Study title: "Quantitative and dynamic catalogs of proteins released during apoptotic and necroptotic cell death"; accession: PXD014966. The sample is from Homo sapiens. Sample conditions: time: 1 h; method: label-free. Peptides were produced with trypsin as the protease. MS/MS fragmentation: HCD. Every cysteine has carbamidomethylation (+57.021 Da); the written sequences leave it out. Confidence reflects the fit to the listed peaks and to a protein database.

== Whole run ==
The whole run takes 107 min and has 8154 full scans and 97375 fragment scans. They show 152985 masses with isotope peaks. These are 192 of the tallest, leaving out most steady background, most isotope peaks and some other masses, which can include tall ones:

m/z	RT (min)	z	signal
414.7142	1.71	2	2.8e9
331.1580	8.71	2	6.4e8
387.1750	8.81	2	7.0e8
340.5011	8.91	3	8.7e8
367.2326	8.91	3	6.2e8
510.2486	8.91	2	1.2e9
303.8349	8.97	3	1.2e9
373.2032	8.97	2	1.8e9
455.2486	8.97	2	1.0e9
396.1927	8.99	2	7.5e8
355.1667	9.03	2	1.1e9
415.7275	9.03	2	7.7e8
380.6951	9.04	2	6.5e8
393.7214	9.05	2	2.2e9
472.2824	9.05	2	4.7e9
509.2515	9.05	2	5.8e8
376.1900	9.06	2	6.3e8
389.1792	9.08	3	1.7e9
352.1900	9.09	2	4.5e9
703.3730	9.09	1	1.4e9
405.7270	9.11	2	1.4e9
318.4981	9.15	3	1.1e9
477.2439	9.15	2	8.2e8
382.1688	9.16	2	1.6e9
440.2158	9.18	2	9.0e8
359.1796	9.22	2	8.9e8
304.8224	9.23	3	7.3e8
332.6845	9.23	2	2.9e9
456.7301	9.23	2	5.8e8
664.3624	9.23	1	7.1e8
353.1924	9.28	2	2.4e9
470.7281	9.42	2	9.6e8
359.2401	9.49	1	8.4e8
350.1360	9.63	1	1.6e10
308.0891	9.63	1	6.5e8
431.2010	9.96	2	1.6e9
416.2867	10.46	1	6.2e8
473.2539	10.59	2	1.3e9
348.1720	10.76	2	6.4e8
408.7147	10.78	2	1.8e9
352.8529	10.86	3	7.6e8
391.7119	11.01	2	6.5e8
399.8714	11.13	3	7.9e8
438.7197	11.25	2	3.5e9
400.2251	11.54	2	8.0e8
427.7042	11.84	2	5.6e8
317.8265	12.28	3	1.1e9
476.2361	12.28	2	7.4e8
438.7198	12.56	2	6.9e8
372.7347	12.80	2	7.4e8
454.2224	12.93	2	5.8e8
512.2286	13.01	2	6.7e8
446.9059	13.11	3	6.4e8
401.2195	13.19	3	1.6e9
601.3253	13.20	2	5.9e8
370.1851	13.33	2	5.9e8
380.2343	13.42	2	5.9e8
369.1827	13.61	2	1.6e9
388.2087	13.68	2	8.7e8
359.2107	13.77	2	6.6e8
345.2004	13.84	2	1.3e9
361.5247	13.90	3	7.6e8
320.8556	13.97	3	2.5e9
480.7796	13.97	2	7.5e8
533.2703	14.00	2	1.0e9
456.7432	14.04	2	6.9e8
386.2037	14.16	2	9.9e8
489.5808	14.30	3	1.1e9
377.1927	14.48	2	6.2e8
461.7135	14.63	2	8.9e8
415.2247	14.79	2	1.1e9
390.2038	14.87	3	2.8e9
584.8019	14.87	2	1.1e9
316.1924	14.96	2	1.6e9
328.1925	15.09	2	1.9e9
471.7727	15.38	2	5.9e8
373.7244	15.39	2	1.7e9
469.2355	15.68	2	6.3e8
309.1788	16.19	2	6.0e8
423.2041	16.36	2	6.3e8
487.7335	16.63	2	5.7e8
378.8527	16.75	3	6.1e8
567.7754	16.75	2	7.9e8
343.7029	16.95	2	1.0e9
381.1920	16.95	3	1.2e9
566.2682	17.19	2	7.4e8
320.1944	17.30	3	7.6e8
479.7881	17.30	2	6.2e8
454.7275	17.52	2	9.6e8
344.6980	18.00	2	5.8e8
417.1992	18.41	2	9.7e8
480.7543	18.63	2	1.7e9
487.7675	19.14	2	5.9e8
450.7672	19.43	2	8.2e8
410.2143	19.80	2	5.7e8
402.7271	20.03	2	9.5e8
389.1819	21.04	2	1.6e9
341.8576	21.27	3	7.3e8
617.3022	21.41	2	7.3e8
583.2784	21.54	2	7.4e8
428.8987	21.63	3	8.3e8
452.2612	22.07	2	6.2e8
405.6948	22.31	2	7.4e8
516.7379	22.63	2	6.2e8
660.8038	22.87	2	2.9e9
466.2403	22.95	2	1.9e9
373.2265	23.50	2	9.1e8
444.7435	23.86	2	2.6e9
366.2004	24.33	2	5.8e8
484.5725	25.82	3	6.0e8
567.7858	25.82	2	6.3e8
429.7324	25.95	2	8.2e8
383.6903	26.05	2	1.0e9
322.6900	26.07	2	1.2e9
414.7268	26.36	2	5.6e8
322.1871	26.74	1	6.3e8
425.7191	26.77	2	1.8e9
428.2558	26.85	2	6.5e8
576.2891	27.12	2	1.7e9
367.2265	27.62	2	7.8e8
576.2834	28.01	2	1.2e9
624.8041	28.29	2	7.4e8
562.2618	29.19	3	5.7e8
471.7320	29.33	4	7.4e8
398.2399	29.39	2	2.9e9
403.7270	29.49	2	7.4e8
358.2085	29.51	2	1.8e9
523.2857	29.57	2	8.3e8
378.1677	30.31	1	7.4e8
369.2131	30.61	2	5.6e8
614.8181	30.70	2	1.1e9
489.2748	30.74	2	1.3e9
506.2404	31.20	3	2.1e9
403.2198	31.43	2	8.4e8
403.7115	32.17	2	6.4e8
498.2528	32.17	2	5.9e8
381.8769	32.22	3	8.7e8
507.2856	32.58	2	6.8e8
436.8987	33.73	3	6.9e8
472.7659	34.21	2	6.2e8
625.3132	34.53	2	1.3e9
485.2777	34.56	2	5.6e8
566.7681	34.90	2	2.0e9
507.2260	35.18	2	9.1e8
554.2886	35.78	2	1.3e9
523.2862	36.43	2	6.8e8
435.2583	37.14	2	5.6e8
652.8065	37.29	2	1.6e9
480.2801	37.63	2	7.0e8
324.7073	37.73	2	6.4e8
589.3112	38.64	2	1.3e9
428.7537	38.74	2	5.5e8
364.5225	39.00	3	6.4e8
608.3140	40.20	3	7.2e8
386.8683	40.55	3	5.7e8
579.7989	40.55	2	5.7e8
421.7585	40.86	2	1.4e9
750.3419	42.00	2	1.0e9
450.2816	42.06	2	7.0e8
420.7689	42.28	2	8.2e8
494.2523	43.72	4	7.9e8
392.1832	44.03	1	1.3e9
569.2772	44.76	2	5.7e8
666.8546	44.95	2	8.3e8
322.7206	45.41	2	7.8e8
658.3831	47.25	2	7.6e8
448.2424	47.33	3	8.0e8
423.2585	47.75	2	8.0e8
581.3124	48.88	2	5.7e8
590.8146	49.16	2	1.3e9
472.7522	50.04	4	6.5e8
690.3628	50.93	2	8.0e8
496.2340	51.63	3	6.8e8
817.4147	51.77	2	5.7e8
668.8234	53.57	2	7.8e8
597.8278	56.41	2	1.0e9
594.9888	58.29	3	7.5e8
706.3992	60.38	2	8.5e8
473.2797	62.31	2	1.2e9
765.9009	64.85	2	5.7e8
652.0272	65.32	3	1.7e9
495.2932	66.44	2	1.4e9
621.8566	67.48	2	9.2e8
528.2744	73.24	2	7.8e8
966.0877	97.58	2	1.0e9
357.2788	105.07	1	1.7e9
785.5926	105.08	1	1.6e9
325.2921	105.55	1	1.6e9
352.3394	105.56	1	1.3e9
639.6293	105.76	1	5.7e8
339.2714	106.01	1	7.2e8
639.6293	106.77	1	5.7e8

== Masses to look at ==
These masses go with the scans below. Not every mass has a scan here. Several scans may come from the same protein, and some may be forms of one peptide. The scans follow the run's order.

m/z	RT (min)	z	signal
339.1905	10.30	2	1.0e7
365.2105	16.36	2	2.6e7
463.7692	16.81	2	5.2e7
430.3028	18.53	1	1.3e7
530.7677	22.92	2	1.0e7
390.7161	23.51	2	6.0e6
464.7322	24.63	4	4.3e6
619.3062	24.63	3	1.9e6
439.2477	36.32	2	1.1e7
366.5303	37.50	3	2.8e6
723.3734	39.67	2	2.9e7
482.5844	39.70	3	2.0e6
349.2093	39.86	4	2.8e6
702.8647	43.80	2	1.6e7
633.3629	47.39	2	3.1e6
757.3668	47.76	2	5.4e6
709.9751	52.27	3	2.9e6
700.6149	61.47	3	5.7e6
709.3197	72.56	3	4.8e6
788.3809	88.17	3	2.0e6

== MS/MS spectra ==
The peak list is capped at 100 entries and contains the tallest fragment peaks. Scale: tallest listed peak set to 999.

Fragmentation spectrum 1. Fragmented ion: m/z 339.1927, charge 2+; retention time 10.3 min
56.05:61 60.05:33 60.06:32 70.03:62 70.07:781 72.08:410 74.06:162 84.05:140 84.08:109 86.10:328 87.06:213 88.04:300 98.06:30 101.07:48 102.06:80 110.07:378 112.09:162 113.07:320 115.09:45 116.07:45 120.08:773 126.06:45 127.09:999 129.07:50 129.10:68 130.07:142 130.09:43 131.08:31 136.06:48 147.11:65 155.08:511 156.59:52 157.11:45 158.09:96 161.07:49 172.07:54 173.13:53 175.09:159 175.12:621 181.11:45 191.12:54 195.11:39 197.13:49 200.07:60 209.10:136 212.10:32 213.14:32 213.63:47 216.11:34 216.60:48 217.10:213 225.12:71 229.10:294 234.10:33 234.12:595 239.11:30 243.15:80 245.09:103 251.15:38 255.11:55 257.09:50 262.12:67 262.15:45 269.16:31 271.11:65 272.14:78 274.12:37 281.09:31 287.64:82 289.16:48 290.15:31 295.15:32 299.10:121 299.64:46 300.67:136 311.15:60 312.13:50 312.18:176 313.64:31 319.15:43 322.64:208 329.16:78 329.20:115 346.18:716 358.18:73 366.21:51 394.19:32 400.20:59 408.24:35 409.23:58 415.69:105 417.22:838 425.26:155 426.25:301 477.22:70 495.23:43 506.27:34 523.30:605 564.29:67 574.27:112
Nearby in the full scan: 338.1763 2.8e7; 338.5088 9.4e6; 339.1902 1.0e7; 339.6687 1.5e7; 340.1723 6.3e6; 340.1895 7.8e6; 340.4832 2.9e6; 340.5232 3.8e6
Leading candidate: GPPPPGR
Probability: 80%
From: Actin nucleation-promoting factor WAS (WAS, P42768), if the peptide is right
Fragment assignments: 127.09 -> a2, 70.07 -> Imm-P, 175.12 -> y1, 523.30 -> y5, 234.12 -> b3-H2O, 155.08 -> b2, 426.25 -> y4, 112.09 -> Imm-R-NH3, 329.20 -> y3, 158.09 -> y1-NH3, 409.23 -> y4-NH3, 213.63 -> y4++, 262.15 -> y5++, 157.11 -> y1-H2O, 408.24 -> y4-H2O, 506.27 -> y5-NH3

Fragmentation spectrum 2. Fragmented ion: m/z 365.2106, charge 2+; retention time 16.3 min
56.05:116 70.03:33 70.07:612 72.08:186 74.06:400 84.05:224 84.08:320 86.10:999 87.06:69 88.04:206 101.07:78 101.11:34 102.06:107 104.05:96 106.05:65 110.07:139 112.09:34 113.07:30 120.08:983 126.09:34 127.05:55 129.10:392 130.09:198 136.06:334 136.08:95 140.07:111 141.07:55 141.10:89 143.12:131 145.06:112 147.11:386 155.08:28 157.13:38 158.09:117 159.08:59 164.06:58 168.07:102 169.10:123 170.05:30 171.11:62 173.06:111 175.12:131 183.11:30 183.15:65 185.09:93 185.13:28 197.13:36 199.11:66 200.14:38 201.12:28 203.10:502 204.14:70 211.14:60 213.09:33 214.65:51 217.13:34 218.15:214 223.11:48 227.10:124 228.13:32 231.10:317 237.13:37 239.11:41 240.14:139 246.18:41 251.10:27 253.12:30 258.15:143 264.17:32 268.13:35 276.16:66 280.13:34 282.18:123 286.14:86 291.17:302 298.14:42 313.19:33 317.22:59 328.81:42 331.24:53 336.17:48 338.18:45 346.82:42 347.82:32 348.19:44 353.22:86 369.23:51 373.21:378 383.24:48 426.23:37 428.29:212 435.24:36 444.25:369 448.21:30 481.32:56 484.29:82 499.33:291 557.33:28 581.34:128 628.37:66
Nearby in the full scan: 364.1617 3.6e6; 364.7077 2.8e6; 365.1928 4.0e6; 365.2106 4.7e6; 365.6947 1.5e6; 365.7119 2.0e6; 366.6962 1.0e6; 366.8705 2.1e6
Leading candidate: TEAPLAK
Probability: 99%
From: Microtubule-associated protein 4 (MAP4, P27816)
Fragment assignments: 86.10 -> Imm-L/I, 70.07 -> Imm-P, 203.10 -> a2, 74.06 -> a1, 129.10 -> y1-H2O, 147.11 -> y1, 84.08 -> Imm-K-NH3, 231.10 -> b2, 499.33 -> y5, 84.05 -> Imm-E-H2O, 218.15 -> y2, 428.29 -> y4, 130.09 -> y1-NH3, 282.18 -> internal-APL, 102.06 -> Imm-E, 353.22 -> internal-APLA, 628.37 -> y6, 331.24 -> y3, 214.65 -> y4++, 298.14 -> internal-EAP, 200.14 -> y2-H2O, 280.13 -> internal-EAP-H2O, 101.11 -> Imm-K, 213.09 -> b2-H2O, 201.12 -> y2-NH3
Looks chimeric with: DGLAPEK [z=2] - 173.06 -> b2, 276.16 -> y2, 286.14 -> b3, 373.21 -> y3, 444.25 -> y4, 557.33 -> y5

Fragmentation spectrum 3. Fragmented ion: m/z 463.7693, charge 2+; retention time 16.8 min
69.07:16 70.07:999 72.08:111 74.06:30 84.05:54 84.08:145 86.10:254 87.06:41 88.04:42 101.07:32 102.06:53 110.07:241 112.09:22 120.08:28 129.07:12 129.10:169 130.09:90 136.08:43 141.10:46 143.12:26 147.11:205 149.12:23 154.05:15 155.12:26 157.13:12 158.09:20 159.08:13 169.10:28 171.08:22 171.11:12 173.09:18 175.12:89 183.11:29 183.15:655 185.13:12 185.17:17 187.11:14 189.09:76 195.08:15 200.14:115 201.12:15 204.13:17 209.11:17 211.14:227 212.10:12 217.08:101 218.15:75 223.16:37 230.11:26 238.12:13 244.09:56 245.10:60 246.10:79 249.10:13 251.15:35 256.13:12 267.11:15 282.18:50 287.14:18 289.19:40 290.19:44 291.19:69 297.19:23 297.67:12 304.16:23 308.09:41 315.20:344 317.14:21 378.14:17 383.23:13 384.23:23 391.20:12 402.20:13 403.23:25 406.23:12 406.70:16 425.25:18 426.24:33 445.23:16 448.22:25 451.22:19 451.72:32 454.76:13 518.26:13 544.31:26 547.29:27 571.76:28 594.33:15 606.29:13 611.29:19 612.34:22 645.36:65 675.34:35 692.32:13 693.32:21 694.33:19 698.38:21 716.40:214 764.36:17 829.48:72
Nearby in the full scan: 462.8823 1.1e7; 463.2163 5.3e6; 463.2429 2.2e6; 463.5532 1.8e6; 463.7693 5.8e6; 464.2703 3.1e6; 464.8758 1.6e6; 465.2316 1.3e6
Leading candidate: PLATTQPAK
Probability: 99%
From: Microtubule-associated protein 4 (MAP4, P27816)
Fragment assignments: 70.07 -> Imm-P, 183.15 -> a2, 315.20 -> y3, 86.10 -> Imm-L/I, 211.14 -> b2, 716.40 -> y7, 147.11 -> y1, 129.10 -> y1-H2O, 84.08 -> Imm-K-NH3, 200.14 -> y2-H2O, 130.09 -> y1-NH3, 218.15 -> y2, 829.48 -> y8, 645.36 -> y6, 84.05 -> Imm-Q-NH3, 282.18 -> b3, 141.10 -> internal-PA-CO, 426.24 -> y4-NH3, 101.07 -> Imm-Q, 74.06 -> Imm-T, 169.10 -> internal-PA, 544.31 -> y5, 230.11 -> internal-TQ, 297.19 -> y3-H2O, 612.34 -> b6, 698.38 -> y7-H2O, 173.09 -> internal-AT, 425.25 -> y4-H2O, 594.33 -> b6-H2O, 201.12 -> y2-NH3, 402.20 -> internal-ATTQ, 454.76 -> precursor-H2O++, 383.23 -> b4, 157.13 -> internal-LA-CO, 212.10 -> internal-TQ-H2O, 185.13 -> internal-LA

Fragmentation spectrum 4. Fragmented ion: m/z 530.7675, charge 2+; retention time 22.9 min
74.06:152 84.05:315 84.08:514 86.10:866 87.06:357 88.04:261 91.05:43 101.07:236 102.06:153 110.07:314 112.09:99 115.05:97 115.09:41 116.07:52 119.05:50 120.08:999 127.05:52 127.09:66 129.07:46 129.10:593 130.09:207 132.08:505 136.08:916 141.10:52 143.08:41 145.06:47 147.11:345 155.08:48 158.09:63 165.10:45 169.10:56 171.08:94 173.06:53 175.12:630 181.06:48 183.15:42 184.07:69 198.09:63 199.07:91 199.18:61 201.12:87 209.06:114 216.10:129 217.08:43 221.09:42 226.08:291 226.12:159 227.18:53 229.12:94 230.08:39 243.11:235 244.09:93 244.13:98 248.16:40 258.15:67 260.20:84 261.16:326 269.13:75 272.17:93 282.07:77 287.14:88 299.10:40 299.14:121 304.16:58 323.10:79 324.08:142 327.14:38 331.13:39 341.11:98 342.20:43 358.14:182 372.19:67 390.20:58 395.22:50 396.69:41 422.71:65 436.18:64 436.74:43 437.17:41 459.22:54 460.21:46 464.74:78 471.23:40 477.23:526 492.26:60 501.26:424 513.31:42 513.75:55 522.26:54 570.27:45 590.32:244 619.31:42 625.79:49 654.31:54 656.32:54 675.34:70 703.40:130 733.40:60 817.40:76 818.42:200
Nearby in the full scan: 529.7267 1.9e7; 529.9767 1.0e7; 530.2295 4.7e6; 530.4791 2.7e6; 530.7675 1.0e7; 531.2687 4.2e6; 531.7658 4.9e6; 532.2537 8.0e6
Leading candidate: NQDLISENK
Probability: 99%
From: Transport and Golgi organization protein 1 homolog (MIA3, Q5JRA6)
Fragment assignments: 86.10 -> Imm-L/I, 129.10 -> y1-H2O, 477.23 -> y4, 84.08 -> Imm-K-NH3, 87.06 -> a1, 147.11 -> y1, 261.16 -> y2, 84.05 -> Imm-E-H2O, 226.08 -> b2-NH3, 88.04 -> Imm-D, 590.32 -> y5, 101.07 -> Imm-Q, 243.11 -> b2, 130.09 -> y1-NH3, 818.42 -> y7, 358.14 -> b3, 102.06 -> Imm-E, 703.40 -> y6, 341.11 -> b3-NH3, 244.13 -> y2-NH3, 464.74 -> y8-H2O++, 372.19 -> y3-H2O, 390.20 -> y3, 459.22 -> y4-H2O, 522.26 -> precursor-NH3++, 654.31 -> b6-NH3, 460.21 -> y4-NH3, 342.20 -> internal-DLI, 471.23 -> b4, 331.13 -> internal-SEN

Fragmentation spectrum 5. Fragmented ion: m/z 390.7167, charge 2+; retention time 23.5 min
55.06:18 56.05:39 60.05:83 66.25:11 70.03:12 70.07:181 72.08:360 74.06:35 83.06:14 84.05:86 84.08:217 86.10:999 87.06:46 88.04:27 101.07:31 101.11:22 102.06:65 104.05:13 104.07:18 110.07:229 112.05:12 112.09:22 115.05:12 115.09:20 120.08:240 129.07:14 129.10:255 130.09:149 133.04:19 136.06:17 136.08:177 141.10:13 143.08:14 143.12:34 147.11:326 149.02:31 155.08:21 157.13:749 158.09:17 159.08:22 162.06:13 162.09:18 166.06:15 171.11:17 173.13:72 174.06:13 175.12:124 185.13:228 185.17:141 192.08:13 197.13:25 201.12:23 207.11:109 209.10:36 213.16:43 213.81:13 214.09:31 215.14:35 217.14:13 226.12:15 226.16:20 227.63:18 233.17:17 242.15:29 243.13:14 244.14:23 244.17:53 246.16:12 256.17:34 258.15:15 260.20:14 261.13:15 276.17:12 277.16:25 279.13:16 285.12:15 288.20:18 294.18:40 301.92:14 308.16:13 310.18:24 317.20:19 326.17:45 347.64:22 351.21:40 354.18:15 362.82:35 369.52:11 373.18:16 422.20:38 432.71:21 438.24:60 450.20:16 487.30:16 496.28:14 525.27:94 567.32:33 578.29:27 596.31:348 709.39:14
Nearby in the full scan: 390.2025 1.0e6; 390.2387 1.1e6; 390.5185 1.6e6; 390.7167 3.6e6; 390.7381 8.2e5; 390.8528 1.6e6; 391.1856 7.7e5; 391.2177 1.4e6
Leading candidate: ALASSGFK
Probability: 99%
From: Interferon regulatory factor 2-binding protein 1 (IRF2BP1, Q8IU81)
Fragment assignments: 86.10 -> Imm-L/I, 157.13 -> a2, 596.31 -> y6, 147.11 -> y1, 129.10 -> y1-H2O, 120.08 -> Imm-F, 185.13 -> b2, 84.08 -> Imm-K-NH3, 130.09 -> y1-NH3, 525.27 -> y5, 60.05 -> Imm-S, 438.24 -> y4, 294.18 -> y2, 351.21 -> y3, 256.17 -> b3, 578.29 -> y6-H2O, 159.08 -> internal-AS, 101.11 -> Imm-K, 709.39 -> y7

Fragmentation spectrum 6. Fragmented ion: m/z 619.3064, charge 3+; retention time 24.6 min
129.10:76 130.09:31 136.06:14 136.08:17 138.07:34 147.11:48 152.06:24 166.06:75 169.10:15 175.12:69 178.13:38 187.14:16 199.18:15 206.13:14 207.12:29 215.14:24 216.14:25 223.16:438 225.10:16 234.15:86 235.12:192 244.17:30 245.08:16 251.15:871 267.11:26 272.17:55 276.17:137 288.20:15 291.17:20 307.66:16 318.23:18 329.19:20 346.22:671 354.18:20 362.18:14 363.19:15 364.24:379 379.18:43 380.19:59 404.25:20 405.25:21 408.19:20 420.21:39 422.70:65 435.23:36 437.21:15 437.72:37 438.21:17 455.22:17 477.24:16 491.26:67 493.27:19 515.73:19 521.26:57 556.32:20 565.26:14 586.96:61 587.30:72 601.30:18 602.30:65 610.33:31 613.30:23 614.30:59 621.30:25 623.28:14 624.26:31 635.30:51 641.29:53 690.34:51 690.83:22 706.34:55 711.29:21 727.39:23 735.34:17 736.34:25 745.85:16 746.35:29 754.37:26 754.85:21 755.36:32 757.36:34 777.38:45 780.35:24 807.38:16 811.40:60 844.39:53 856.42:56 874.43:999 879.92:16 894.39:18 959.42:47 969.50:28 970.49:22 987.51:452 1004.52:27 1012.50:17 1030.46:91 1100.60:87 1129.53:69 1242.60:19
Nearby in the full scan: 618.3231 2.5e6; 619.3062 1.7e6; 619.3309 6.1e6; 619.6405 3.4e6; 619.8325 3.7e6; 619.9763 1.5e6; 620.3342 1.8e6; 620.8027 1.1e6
Leading candidate: PHLEHLVADSHESTQR
Probability: 99%
From: Proteasome activator complex subunit 4 (PSME4, Q14997)
Fragment assignments: 235.12 -> b2, 1030.46 -> y9, 1129.53 -> y10, 175.12 -> y1, 491.26 -> y4, 422.70 -> y7++, 602.30 -> y5-H2O, 586.96 -> y15+++, 811.40 -> y14++, 614.30 -> b5, 844.39 -> y7, 690.34 -> y12++, 959.42 -> y8, 777.38 -> b14++, 379.18 -> y6++, 757.36 -> y6, 746.35 -> y13-NH3++, 207.12 -> a2, 613.30 -> precursor-H2O+++, 727.39 -> b6, 754.85 -> y13++, 1242.60 -> y11, 515.73 -> y9++, 307.66 -> b5++, 477.24 -> b4, 745.85 -> y13-H2O++, 879.92 -> y15++, 565.26 -> y10++

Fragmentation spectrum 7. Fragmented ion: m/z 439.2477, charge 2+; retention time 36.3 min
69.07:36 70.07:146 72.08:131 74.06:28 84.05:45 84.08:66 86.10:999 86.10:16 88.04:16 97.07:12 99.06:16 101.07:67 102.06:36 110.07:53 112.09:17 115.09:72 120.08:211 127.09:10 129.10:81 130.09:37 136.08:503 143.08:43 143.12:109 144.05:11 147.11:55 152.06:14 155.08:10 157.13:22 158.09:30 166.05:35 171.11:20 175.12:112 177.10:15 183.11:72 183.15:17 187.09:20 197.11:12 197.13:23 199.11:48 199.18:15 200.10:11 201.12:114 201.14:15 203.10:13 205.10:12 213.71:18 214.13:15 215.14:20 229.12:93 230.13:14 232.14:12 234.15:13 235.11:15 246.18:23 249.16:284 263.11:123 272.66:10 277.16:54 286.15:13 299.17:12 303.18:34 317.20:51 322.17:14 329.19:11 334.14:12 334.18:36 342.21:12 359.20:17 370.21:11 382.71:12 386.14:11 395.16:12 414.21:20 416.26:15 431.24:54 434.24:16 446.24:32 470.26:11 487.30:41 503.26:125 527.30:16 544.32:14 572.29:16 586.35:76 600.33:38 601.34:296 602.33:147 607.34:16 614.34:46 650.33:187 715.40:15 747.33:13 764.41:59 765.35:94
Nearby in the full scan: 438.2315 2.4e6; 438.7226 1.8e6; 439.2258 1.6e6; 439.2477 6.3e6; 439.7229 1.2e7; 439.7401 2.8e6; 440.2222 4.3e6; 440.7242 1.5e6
Leading candidate: LYGLQAGR
Probability: 99%
From: Actin nucleation-promoting factor WAS (WAS, P42768)
Fragment assignments: 86.10 -> Imm-L/I, 136.08 -> Imm-Y, 601.34 -> y6, 249.16 -> a2, 175.12 -> y1, 143.12 -> internal-GL-CO, 101.07 -> Imm-Q, 764.41 -> y7, 431.24 -> y4, 277.16 -> b2, 84.05 -> Imm-Q-NH3, 334.18 -> b3, 303.18 -> y3, 158.09 -> y1-NH3, 171.11 -> internal-GL, 414.21 -> y4-NH3, 112.09 -> Imm-R-NH3, 214.13 -> y2-H2O, 544.32 -> y5, 286.15 -> y3-NH3, 299.17 -> internal-GLQ, 232.14 -> y2, 382.71 -> y7++, 200.10 -> internal-QA

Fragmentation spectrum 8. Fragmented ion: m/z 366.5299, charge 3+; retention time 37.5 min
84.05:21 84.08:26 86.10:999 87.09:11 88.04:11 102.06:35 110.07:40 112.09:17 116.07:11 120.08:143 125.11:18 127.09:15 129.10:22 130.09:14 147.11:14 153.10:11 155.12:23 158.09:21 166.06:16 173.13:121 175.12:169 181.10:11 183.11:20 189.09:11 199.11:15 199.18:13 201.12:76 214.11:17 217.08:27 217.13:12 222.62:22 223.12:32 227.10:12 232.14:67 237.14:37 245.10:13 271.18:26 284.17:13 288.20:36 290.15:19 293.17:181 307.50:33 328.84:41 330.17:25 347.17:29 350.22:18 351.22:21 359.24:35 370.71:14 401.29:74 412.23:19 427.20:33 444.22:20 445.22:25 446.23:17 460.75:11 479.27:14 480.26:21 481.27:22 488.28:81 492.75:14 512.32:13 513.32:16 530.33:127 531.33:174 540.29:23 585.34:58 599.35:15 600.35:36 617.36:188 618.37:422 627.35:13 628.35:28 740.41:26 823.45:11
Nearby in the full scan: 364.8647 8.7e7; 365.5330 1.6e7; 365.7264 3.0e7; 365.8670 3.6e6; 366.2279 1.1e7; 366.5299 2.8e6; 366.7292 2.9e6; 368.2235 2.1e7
Leading candidate: LPM(ox)SLLHDR
Probability: 99%
From: Nucleolar GTP-binding protein 2 (GNL2, Q13823)
Fragment assignments: 86.10 -> Imm-L/I, 175.12 -> y1, 328.84 -> y8+++, 110.07 -> Imm-H, 427.20 -> y3, 740.41 -> y6, 445.22 -> b4, 540.29 -> y4, 158.09 -> y1-NH3, 444.22 -> y7++, 412.23 -> y7-CH4SO++, 290.15 -> y2, 112.09 -> Imm-R-NH3, 214.11 -> y3++, 370.71 -> y6++, 492.75 -> y8++, 823.45 -> y7-CH4SO, 460.75 -> y8-CH4SO++, 88.04 -> Imm-D

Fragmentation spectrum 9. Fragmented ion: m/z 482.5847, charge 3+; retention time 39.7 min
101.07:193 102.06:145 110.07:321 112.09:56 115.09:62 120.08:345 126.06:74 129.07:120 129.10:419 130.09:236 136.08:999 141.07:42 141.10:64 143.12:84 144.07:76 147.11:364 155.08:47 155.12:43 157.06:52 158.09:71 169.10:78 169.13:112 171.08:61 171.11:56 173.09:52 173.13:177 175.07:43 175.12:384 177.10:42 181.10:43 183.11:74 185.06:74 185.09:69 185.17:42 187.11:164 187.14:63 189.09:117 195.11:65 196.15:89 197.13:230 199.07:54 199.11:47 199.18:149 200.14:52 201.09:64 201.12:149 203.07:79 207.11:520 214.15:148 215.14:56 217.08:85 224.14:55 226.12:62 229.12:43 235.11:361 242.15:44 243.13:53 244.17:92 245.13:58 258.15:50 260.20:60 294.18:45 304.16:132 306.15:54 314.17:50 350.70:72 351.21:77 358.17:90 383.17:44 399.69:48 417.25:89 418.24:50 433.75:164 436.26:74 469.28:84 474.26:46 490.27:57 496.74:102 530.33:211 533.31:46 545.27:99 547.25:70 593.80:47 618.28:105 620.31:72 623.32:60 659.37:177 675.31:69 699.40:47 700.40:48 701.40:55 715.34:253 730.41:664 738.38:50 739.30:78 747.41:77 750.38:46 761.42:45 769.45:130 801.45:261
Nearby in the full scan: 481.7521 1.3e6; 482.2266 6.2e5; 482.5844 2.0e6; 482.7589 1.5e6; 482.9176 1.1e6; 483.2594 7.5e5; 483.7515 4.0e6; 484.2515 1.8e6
Leading candidate: QLPPPPTPANEER
Probability: 99%
From: Actin nucleation-promoting factor WAS (WAS, P42768)
Fragment assignments: 175.12 -> y1, 715.34 -> y6, 101.07 -> a1, 214.15 -> a2, 102.06 -> Imm-E, 304.16 -> y2, 618.28 -> y5, 496.74 -> y9-H2O++, 545.27 -> y10-H2O++, 358.17 -> y6++, 436.26 -> b4, 158.09 -> y1-NH3, 547.25 -> y4, 112.09 -> Imm-R-NH3, 224.14 -> b2-H2O, 399.69 -> y7-H2O++, 593.80 -> y11-H2O++, 533.31 -> b5, 242.15 -> b2

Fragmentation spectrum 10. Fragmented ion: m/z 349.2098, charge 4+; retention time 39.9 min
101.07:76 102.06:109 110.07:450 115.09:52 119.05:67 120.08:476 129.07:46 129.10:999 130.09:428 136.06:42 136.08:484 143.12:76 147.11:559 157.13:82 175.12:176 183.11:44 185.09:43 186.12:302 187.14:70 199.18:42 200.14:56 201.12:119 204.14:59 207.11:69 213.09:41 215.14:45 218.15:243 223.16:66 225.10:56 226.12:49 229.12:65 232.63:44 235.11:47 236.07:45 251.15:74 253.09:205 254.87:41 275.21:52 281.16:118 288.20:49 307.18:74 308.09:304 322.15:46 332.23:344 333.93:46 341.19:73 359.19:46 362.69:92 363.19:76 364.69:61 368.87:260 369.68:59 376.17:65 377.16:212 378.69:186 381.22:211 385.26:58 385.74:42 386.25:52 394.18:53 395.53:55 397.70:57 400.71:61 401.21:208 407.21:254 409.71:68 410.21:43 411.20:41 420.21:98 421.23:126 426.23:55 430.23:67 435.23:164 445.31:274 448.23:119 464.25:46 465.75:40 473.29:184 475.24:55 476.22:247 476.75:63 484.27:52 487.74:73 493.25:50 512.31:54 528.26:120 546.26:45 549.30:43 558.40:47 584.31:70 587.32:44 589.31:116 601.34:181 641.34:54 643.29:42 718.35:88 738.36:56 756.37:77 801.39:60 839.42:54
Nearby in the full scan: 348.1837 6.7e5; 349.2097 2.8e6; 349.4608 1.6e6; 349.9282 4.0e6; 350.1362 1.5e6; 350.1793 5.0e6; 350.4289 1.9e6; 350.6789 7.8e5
Leading candidate: QQHVIETLIGKK
Probability: 99%
From: T-complex protein 1 subunit epsilon (CCT5, P48643)
Fragment assignments: 129.10 -> y1-H2O, 147.11 -> y1, 110.07 -> Imm-H, 130.09 -> y1-NH3, 332.23 -> y3, 445.31 -> y4, 476.22 -> b4-NH3, 377.16 -> b3-NH3, 589.31 -> b5-NH3, 102.06 -> Imm-E, 718.35 -> b6-NH3, 101.07 -> a1, 409.71 -> b7-H2O++, 223.16 -> y4++, 376.17 -> b3-H2O, 475.24 -> b4-H2O, 394.18 -> b3, 275.21 -> y2, 493.25 -> b4, 558.40 -> y5, 359.19 -> b6-H2O++, 410.21 -> b7-NH3++, 385.74 -> y7-H2O++

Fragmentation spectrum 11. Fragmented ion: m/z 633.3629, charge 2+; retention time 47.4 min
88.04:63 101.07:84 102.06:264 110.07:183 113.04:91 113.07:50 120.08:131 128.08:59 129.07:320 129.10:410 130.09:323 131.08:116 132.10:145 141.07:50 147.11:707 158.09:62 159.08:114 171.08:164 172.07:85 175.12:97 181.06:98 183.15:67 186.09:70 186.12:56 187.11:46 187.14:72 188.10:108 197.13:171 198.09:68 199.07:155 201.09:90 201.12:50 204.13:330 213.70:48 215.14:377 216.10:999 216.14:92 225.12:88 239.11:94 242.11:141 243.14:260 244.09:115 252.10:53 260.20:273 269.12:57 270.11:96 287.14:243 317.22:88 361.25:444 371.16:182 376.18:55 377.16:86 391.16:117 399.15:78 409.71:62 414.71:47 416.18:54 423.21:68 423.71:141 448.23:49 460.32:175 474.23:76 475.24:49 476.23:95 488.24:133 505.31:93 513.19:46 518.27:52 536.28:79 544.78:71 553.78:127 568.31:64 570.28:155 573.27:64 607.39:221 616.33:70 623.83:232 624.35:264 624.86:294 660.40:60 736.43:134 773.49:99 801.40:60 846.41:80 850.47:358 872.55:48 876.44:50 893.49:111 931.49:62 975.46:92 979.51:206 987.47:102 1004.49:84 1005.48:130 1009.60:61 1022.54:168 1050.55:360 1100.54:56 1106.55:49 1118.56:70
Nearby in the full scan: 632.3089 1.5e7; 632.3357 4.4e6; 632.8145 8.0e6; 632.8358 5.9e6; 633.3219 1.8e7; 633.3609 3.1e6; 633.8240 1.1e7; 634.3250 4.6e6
Compared with scan 10, this peptide measures about 128.10 Da lighter. Shared peaks include scan 10's y1. Moved by the same mass: that scan's y3 to 204.13 (y2 here), y4 to 317.22 (y3 here).
Leading candidate: QQHVIETLIGK
Probability: 99%
From: T-complex protein 1 subunit epsilon (CCT5, P48643)
Fragment assignments: 147.11 -> y1, 129.10 -> y1-H2O, 204.13 -> y2, 130.09 -> y1-NH3, 624.86 -> precursor-NH3++, 102.06 -> Imm-E, 110.07 -> Imm-H, 773.49 -> y7, 476.23 -> b4-NH3, 239.11 -> b2-H2O, 505.31 -> y9++, 317.22 -> y3, 377.16 -> b3-NH3, 101.07 -> a1, 931.49 -> b8-H2O, 409.71 -> b7-H2O++, 1009.60 -> y9, 660.40 -> y6, 186.12 -> y2-H2O, 376.18 -> b3-H2O, 475.24 -> b4-H2O, 872.55 -> y8, 187.11 -> y2-NH3

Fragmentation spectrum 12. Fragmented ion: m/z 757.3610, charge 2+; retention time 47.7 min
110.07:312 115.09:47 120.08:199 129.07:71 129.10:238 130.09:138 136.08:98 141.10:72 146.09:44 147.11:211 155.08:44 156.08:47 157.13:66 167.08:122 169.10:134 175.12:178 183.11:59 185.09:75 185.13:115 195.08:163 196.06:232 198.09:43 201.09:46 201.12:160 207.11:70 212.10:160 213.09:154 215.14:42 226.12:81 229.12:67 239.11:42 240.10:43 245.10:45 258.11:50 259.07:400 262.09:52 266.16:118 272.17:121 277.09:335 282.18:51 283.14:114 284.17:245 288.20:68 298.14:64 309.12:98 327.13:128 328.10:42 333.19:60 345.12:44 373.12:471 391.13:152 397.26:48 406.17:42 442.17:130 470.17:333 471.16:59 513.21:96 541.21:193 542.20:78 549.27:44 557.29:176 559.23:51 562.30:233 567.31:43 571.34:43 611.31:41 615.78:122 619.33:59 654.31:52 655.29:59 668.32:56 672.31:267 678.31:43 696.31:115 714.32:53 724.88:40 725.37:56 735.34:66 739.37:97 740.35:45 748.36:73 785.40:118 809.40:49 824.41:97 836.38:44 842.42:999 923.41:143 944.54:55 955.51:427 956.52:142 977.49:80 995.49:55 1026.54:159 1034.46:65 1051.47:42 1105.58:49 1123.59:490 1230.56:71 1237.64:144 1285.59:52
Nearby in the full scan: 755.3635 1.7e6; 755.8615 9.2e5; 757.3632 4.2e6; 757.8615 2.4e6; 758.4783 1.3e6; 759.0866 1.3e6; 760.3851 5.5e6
Leading candidate: EM(ox)NPALGIDCLHK
Probability: 99%
From: T-complex protein 1 subunit epsilon (CCT5, P48643)
Fragment assignments: 842.42 -> b8, 1123.59 -> y10, 373.12 -> b3-H2O, 955.51 -> y8, 259.07 -> b2-H2O, 277.09 -> b2, 470.17 -> b4-H2O, 110.07 -> Imm-H, 672.31 -> b6, 284.17 -> y2, 129.10 -> y1-H2O, 562.30 -> y10++, 147.11 -> y1, 541.21 -> b5-H2O, 557.29 -> y4, 212.10 -> internal-NP, 1026.54 -> y9, 213.09 -> b2-CH4SO, 391.13 -> b3, 1237.64 -> y11, 130.09 -> y1-NH3, 169.10 -> internal-PA, 327.13 -> b3-CH4SO, 266.16 -> y2-H2O, 785.40 -> y6, 185.13 -> internal-AL, 283.14 -> internal-NPA, 824.41 -> b8-H2O, 542.20 -> b5-NH3, 748.36 -> precursor-H2O++, 141.10 -> internal-PA-CO, 1230.56 -> b11, 157.13 -> internal-AL-CO, 471.16 -> b4-NH3, 619.33 -> y11++, 655.29 -> b6-NH3, 654.31 -> y5-H2O, 262.09 -> internal-M(ox)N, 559.23 -> b5, 282.18 -> internal-PAL, 1105.58 -> y10-H2O, 397.26 -> y3
Looks chimeric with: EVSFQSTGESEWK [z=2] - 229.12 -> b2, 333.19 -> y2, 549.27 -> y4, 678.31 -> b6, 836.38 -> b8, 923.41 -> y8, 1051.47 -> y9

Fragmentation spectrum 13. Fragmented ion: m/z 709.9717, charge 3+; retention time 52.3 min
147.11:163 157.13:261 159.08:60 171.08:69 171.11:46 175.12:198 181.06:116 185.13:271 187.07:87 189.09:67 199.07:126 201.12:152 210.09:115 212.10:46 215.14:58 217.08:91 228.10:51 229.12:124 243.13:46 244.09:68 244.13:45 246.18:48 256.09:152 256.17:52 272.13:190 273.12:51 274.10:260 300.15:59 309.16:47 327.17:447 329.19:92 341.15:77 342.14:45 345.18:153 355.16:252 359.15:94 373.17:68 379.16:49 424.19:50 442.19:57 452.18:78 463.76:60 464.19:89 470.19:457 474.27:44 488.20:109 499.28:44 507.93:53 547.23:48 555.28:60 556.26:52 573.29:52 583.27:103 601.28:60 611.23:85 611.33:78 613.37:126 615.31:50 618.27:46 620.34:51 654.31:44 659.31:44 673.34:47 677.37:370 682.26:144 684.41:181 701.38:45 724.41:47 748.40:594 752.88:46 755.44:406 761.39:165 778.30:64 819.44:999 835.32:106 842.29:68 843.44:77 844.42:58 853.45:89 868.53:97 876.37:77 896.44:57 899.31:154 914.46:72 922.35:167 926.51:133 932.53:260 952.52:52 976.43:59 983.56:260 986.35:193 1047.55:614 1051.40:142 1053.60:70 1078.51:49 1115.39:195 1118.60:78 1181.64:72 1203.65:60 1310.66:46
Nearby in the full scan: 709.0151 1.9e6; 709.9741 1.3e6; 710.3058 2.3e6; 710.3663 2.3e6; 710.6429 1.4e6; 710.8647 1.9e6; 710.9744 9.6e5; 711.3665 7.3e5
Leading candidate: ALASGGSALDAVESGCAM(ox)CER
Probability: 90%
From: N(4)-(beta-N-acetylglucosaminyl)-L-asparaginase (AGA, P20933)
Fragment assignments: 185.13 -> b2, 157.13 -> a2, 175.12 -> y1, 1115.39 -> y9, 986.35 -> y8, 922.35 -> y8-CH4SO, 899.31 -> y7, 682.26 -> y5, 1051.40 -> y9-CH4SO, 835.32 -> y7-CH4SO, 464.19 -> y3, 611.23 -> y4, 914.46 -> b11, 842.29 -> y6, 778.30 -> y6-CH4SO, 896.44 -> b11-H2O, 256.17 -> b3, 615.31 -> b8, 547.23 -> y4-CH4SO, 618.27 -> y5-CH4SO
Looks chimeric with: ESGVDIAAGNM(ox)LVK [z=2] - 147.11 -> y1, 217.08 -> b2, 246.18 -> y2, 274.10 -> b3, 373.17 -> b4, 488.20 -> b5, 601.28 -> b6, 620.34 -> y5, 677.37 -> y6, 748.40 -> y7, 819.44 -> y8, 932.53 -> y9, 1047.55 -> y10

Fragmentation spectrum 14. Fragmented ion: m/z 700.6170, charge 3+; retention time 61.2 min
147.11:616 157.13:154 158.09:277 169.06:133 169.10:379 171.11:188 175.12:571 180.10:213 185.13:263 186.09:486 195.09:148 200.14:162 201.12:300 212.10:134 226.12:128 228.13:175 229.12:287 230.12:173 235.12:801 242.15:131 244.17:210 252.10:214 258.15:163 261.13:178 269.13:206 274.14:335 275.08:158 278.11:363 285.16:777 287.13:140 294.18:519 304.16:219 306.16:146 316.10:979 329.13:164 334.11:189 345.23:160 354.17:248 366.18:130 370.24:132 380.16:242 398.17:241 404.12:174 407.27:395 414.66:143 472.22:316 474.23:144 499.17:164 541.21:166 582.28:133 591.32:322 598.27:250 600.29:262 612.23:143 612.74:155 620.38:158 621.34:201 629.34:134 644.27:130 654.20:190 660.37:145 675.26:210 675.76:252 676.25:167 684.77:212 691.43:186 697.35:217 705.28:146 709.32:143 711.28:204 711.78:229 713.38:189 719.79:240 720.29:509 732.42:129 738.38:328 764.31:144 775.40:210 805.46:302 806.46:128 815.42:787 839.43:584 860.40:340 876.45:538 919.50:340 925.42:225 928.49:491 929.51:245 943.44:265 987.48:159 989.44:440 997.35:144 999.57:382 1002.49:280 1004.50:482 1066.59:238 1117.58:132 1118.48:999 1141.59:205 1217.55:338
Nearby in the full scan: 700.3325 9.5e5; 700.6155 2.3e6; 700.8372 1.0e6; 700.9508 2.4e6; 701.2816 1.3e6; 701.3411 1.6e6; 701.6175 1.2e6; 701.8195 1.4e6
Leading candidate: unassigned

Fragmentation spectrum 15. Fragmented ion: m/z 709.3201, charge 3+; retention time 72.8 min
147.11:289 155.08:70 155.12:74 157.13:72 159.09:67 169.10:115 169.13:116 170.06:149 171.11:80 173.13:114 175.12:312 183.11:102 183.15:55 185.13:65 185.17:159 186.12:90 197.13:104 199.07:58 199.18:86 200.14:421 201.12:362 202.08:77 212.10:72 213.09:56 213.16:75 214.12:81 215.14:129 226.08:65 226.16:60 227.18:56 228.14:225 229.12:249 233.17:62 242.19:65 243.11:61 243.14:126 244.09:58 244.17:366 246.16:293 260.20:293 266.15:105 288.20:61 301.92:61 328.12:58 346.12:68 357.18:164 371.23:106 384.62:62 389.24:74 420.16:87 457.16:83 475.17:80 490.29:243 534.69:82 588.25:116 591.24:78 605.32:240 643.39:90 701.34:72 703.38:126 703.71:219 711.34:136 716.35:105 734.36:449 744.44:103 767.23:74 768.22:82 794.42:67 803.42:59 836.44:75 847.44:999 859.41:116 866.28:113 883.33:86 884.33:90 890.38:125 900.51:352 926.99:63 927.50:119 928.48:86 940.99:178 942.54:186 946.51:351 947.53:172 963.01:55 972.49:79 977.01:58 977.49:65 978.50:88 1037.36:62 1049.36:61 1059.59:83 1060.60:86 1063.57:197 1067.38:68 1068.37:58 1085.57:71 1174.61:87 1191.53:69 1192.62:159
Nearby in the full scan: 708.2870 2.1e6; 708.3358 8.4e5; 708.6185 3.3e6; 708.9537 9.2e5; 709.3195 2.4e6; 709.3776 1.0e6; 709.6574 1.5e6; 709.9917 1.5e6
Leading candidate: VENQENVSNLVIEDTELK with an iron(III) ion in place of three protons (+52.911 Da); the site is not settled
Probability: 90%
From: Adenylyl cyclase-associated protein 1 (CAP1, Q01518)
Fragment assignments: 847.44 -> y7, 734.36 -> y6, 201.12 -> a2, 946.51 -> y8, 260.20 -> y2, 147.11 -> y1, 229.12 -> b2, 490.29 -> y4, 605.32 -> y5, 866.28 -> b7, 371.23 -> y3-H2O, 716.35 -> y6-H2O, 1060.60 -> y9 M+1, 1059.59 -> y9, 475.17 -> internal-EDTE, 767.23 -> b6, 389.24 -> y3, 346.12 -> internal-EDT, 242.19 -> y2-H2O, 1049.36 -> b9-H2O, 328.12 -> internal-EDT-H2O

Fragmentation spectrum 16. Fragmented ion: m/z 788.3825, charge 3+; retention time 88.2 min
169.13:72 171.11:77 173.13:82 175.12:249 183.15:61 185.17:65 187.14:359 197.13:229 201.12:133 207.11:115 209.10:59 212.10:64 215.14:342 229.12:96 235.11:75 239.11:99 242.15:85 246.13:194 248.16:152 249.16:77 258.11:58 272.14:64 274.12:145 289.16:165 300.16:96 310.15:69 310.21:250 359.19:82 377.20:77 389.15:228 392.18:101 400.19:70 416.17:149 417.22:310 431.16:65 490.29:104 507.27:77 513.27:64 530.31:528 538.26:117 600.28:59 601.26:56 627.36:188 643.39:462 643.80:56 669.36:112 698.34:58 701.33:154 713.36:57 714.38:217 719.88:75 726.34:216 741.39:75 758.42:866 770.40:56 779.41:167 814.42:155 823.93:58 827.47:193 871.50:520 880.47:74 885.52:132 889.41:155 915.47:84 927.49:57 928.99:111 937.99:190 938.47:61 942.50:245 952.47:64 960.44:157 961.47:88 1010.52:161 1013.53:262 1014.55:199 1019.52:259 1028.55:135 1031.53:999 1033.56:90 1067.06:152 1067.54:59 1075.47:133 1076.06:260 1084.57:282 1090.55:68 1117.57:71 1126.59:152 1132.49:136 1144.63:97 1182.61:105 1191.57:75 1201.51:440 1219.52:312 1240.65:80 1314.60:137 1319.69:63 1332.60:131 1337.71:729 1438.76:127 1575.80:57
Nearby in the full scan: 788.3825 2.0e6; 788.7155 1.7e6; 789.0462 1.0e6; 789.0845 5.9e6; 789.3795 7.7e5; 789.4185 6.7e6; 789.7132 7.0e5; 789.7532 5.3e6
Leading candidate: MFHPNVYADGSICLDILQNR
Probability: 99%
From: Ubiquitin-conjugating enzyme E2 A (UBE2A, P49459) (or a close relative)
Fragment assignments: 1031.53 -> y8, 758.42 -> y6, 530.31 -> y4, 871.50 -> y7, 643.39 -> y5, 1201.51 -> b11-H2O, 1219.52 -> b11, 417.22 -> y3, 1013.53 -> y8-H2O, 175.12 -> y1, 389.15 -> internal-CLD, 726.34 -> b6, 246.13 -> internal-IC-CO, 289.16 -> y2, 960.44 -> b8, 889.41 -> b7, 416.17 -> b3, 274.12 -> internal-IC, 1314.60 -> b12-H2O, 1132.49 -> b10, 201.12 -> internal-SI, 1075.47 -> b9, 1332.60 -> b12, 207.11 -> internal-YA-CO, 1144.63 -> y9, 229.12 -> internal-LD, 242.15 -> internal-LQ, 173.13 -> internal-SI-CO, 507.27 -> y8-H2O++, 235.11 -> internal-YA, 741.39 -> y6-NH3, 400.19 -> y3-NH3, 272.14 -> y2-NH3, 212.10 -> internal-PN, 698.34 -> a6, 601.26 -> b11-H2O++
Looks chimeric with: LTLYDIAHTPGVAADLSHIETK [z=3] - 215.14 -> b2, 248.16 -> y2, 377.20 -> y3, 490.29 -> y4, 714.38 -> y6, 827.47 -> y7, 927.49 -> b8, 942.50 -> y8, 1028.55 -> b9, 1084.57 -> y10, 1337.71 -> y13, 1438.76 -> y14

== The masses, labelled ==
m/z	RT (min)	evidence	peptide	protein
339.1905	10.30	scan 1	GPPPPGR (uncertain)	WAS, if the peptide is right
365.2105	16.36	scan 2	TEAPLAK	MAP4
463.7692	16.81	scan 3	PLATTQPAK	MAP4
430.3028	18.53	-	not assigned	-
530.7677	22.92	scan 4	NQDLISENK	MIA3
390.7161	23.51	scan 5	ALASSGFK	IRF2BP1
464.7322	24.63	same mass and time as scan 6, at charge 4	PHLEHLVADSHESTQR	PSME4
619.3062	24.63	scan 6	PHLEHLVADSHESTQR	PSME4
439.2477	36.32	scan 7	LYGLQAGR	WAS
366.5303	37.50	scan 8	LPM(ox)SLLHDR	GNL2
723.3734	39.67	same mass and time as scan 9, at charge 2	QLPPPPTPANEER	WAS
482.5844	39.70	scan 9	QLPPPPTPANEER	WAS
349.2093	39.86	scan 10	QQHVIETLIGKK	CCT5
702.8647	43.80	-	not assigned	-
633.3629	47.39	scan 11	QQHVIETLIGK	CCT5
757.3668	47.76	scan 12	EM(ox)NPALGIDCLHK	CCT5
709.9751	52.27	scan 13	ALASGGSALDAVESGCAM(ox)CER	AGA
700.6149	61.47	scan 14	not assigned	-
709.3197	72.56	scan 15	VENQENVSNLVIEDTELK + an iron(III) ion in place of three protons (+52.911 Da) (site open)	CAP1
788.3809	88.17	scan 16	MFHPNVYADGSICLDILQNR	UBE2A (or a close relative)

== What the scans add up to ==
- Scans 2 and 3: 2 peptides of Microtubule-associated protein 4 (MAP4, P27816). These scans cover residues 554-560 and 703-711 of its 1152 residues.
- Scans 7 and 9: 2 peptides of Actin nucleation-promoting factor WAS (WAS, P42768). These scans cover residues 87-94 and 158-170 of its 502 residues. Scan 1 may belong here too.
- Scans 10, 11 and 12: 3 peptides of T-complex protein 1 subunit epsilon (CCT5, P48643). These scans cover residues 484-496 and 503-514 of its 541 residues.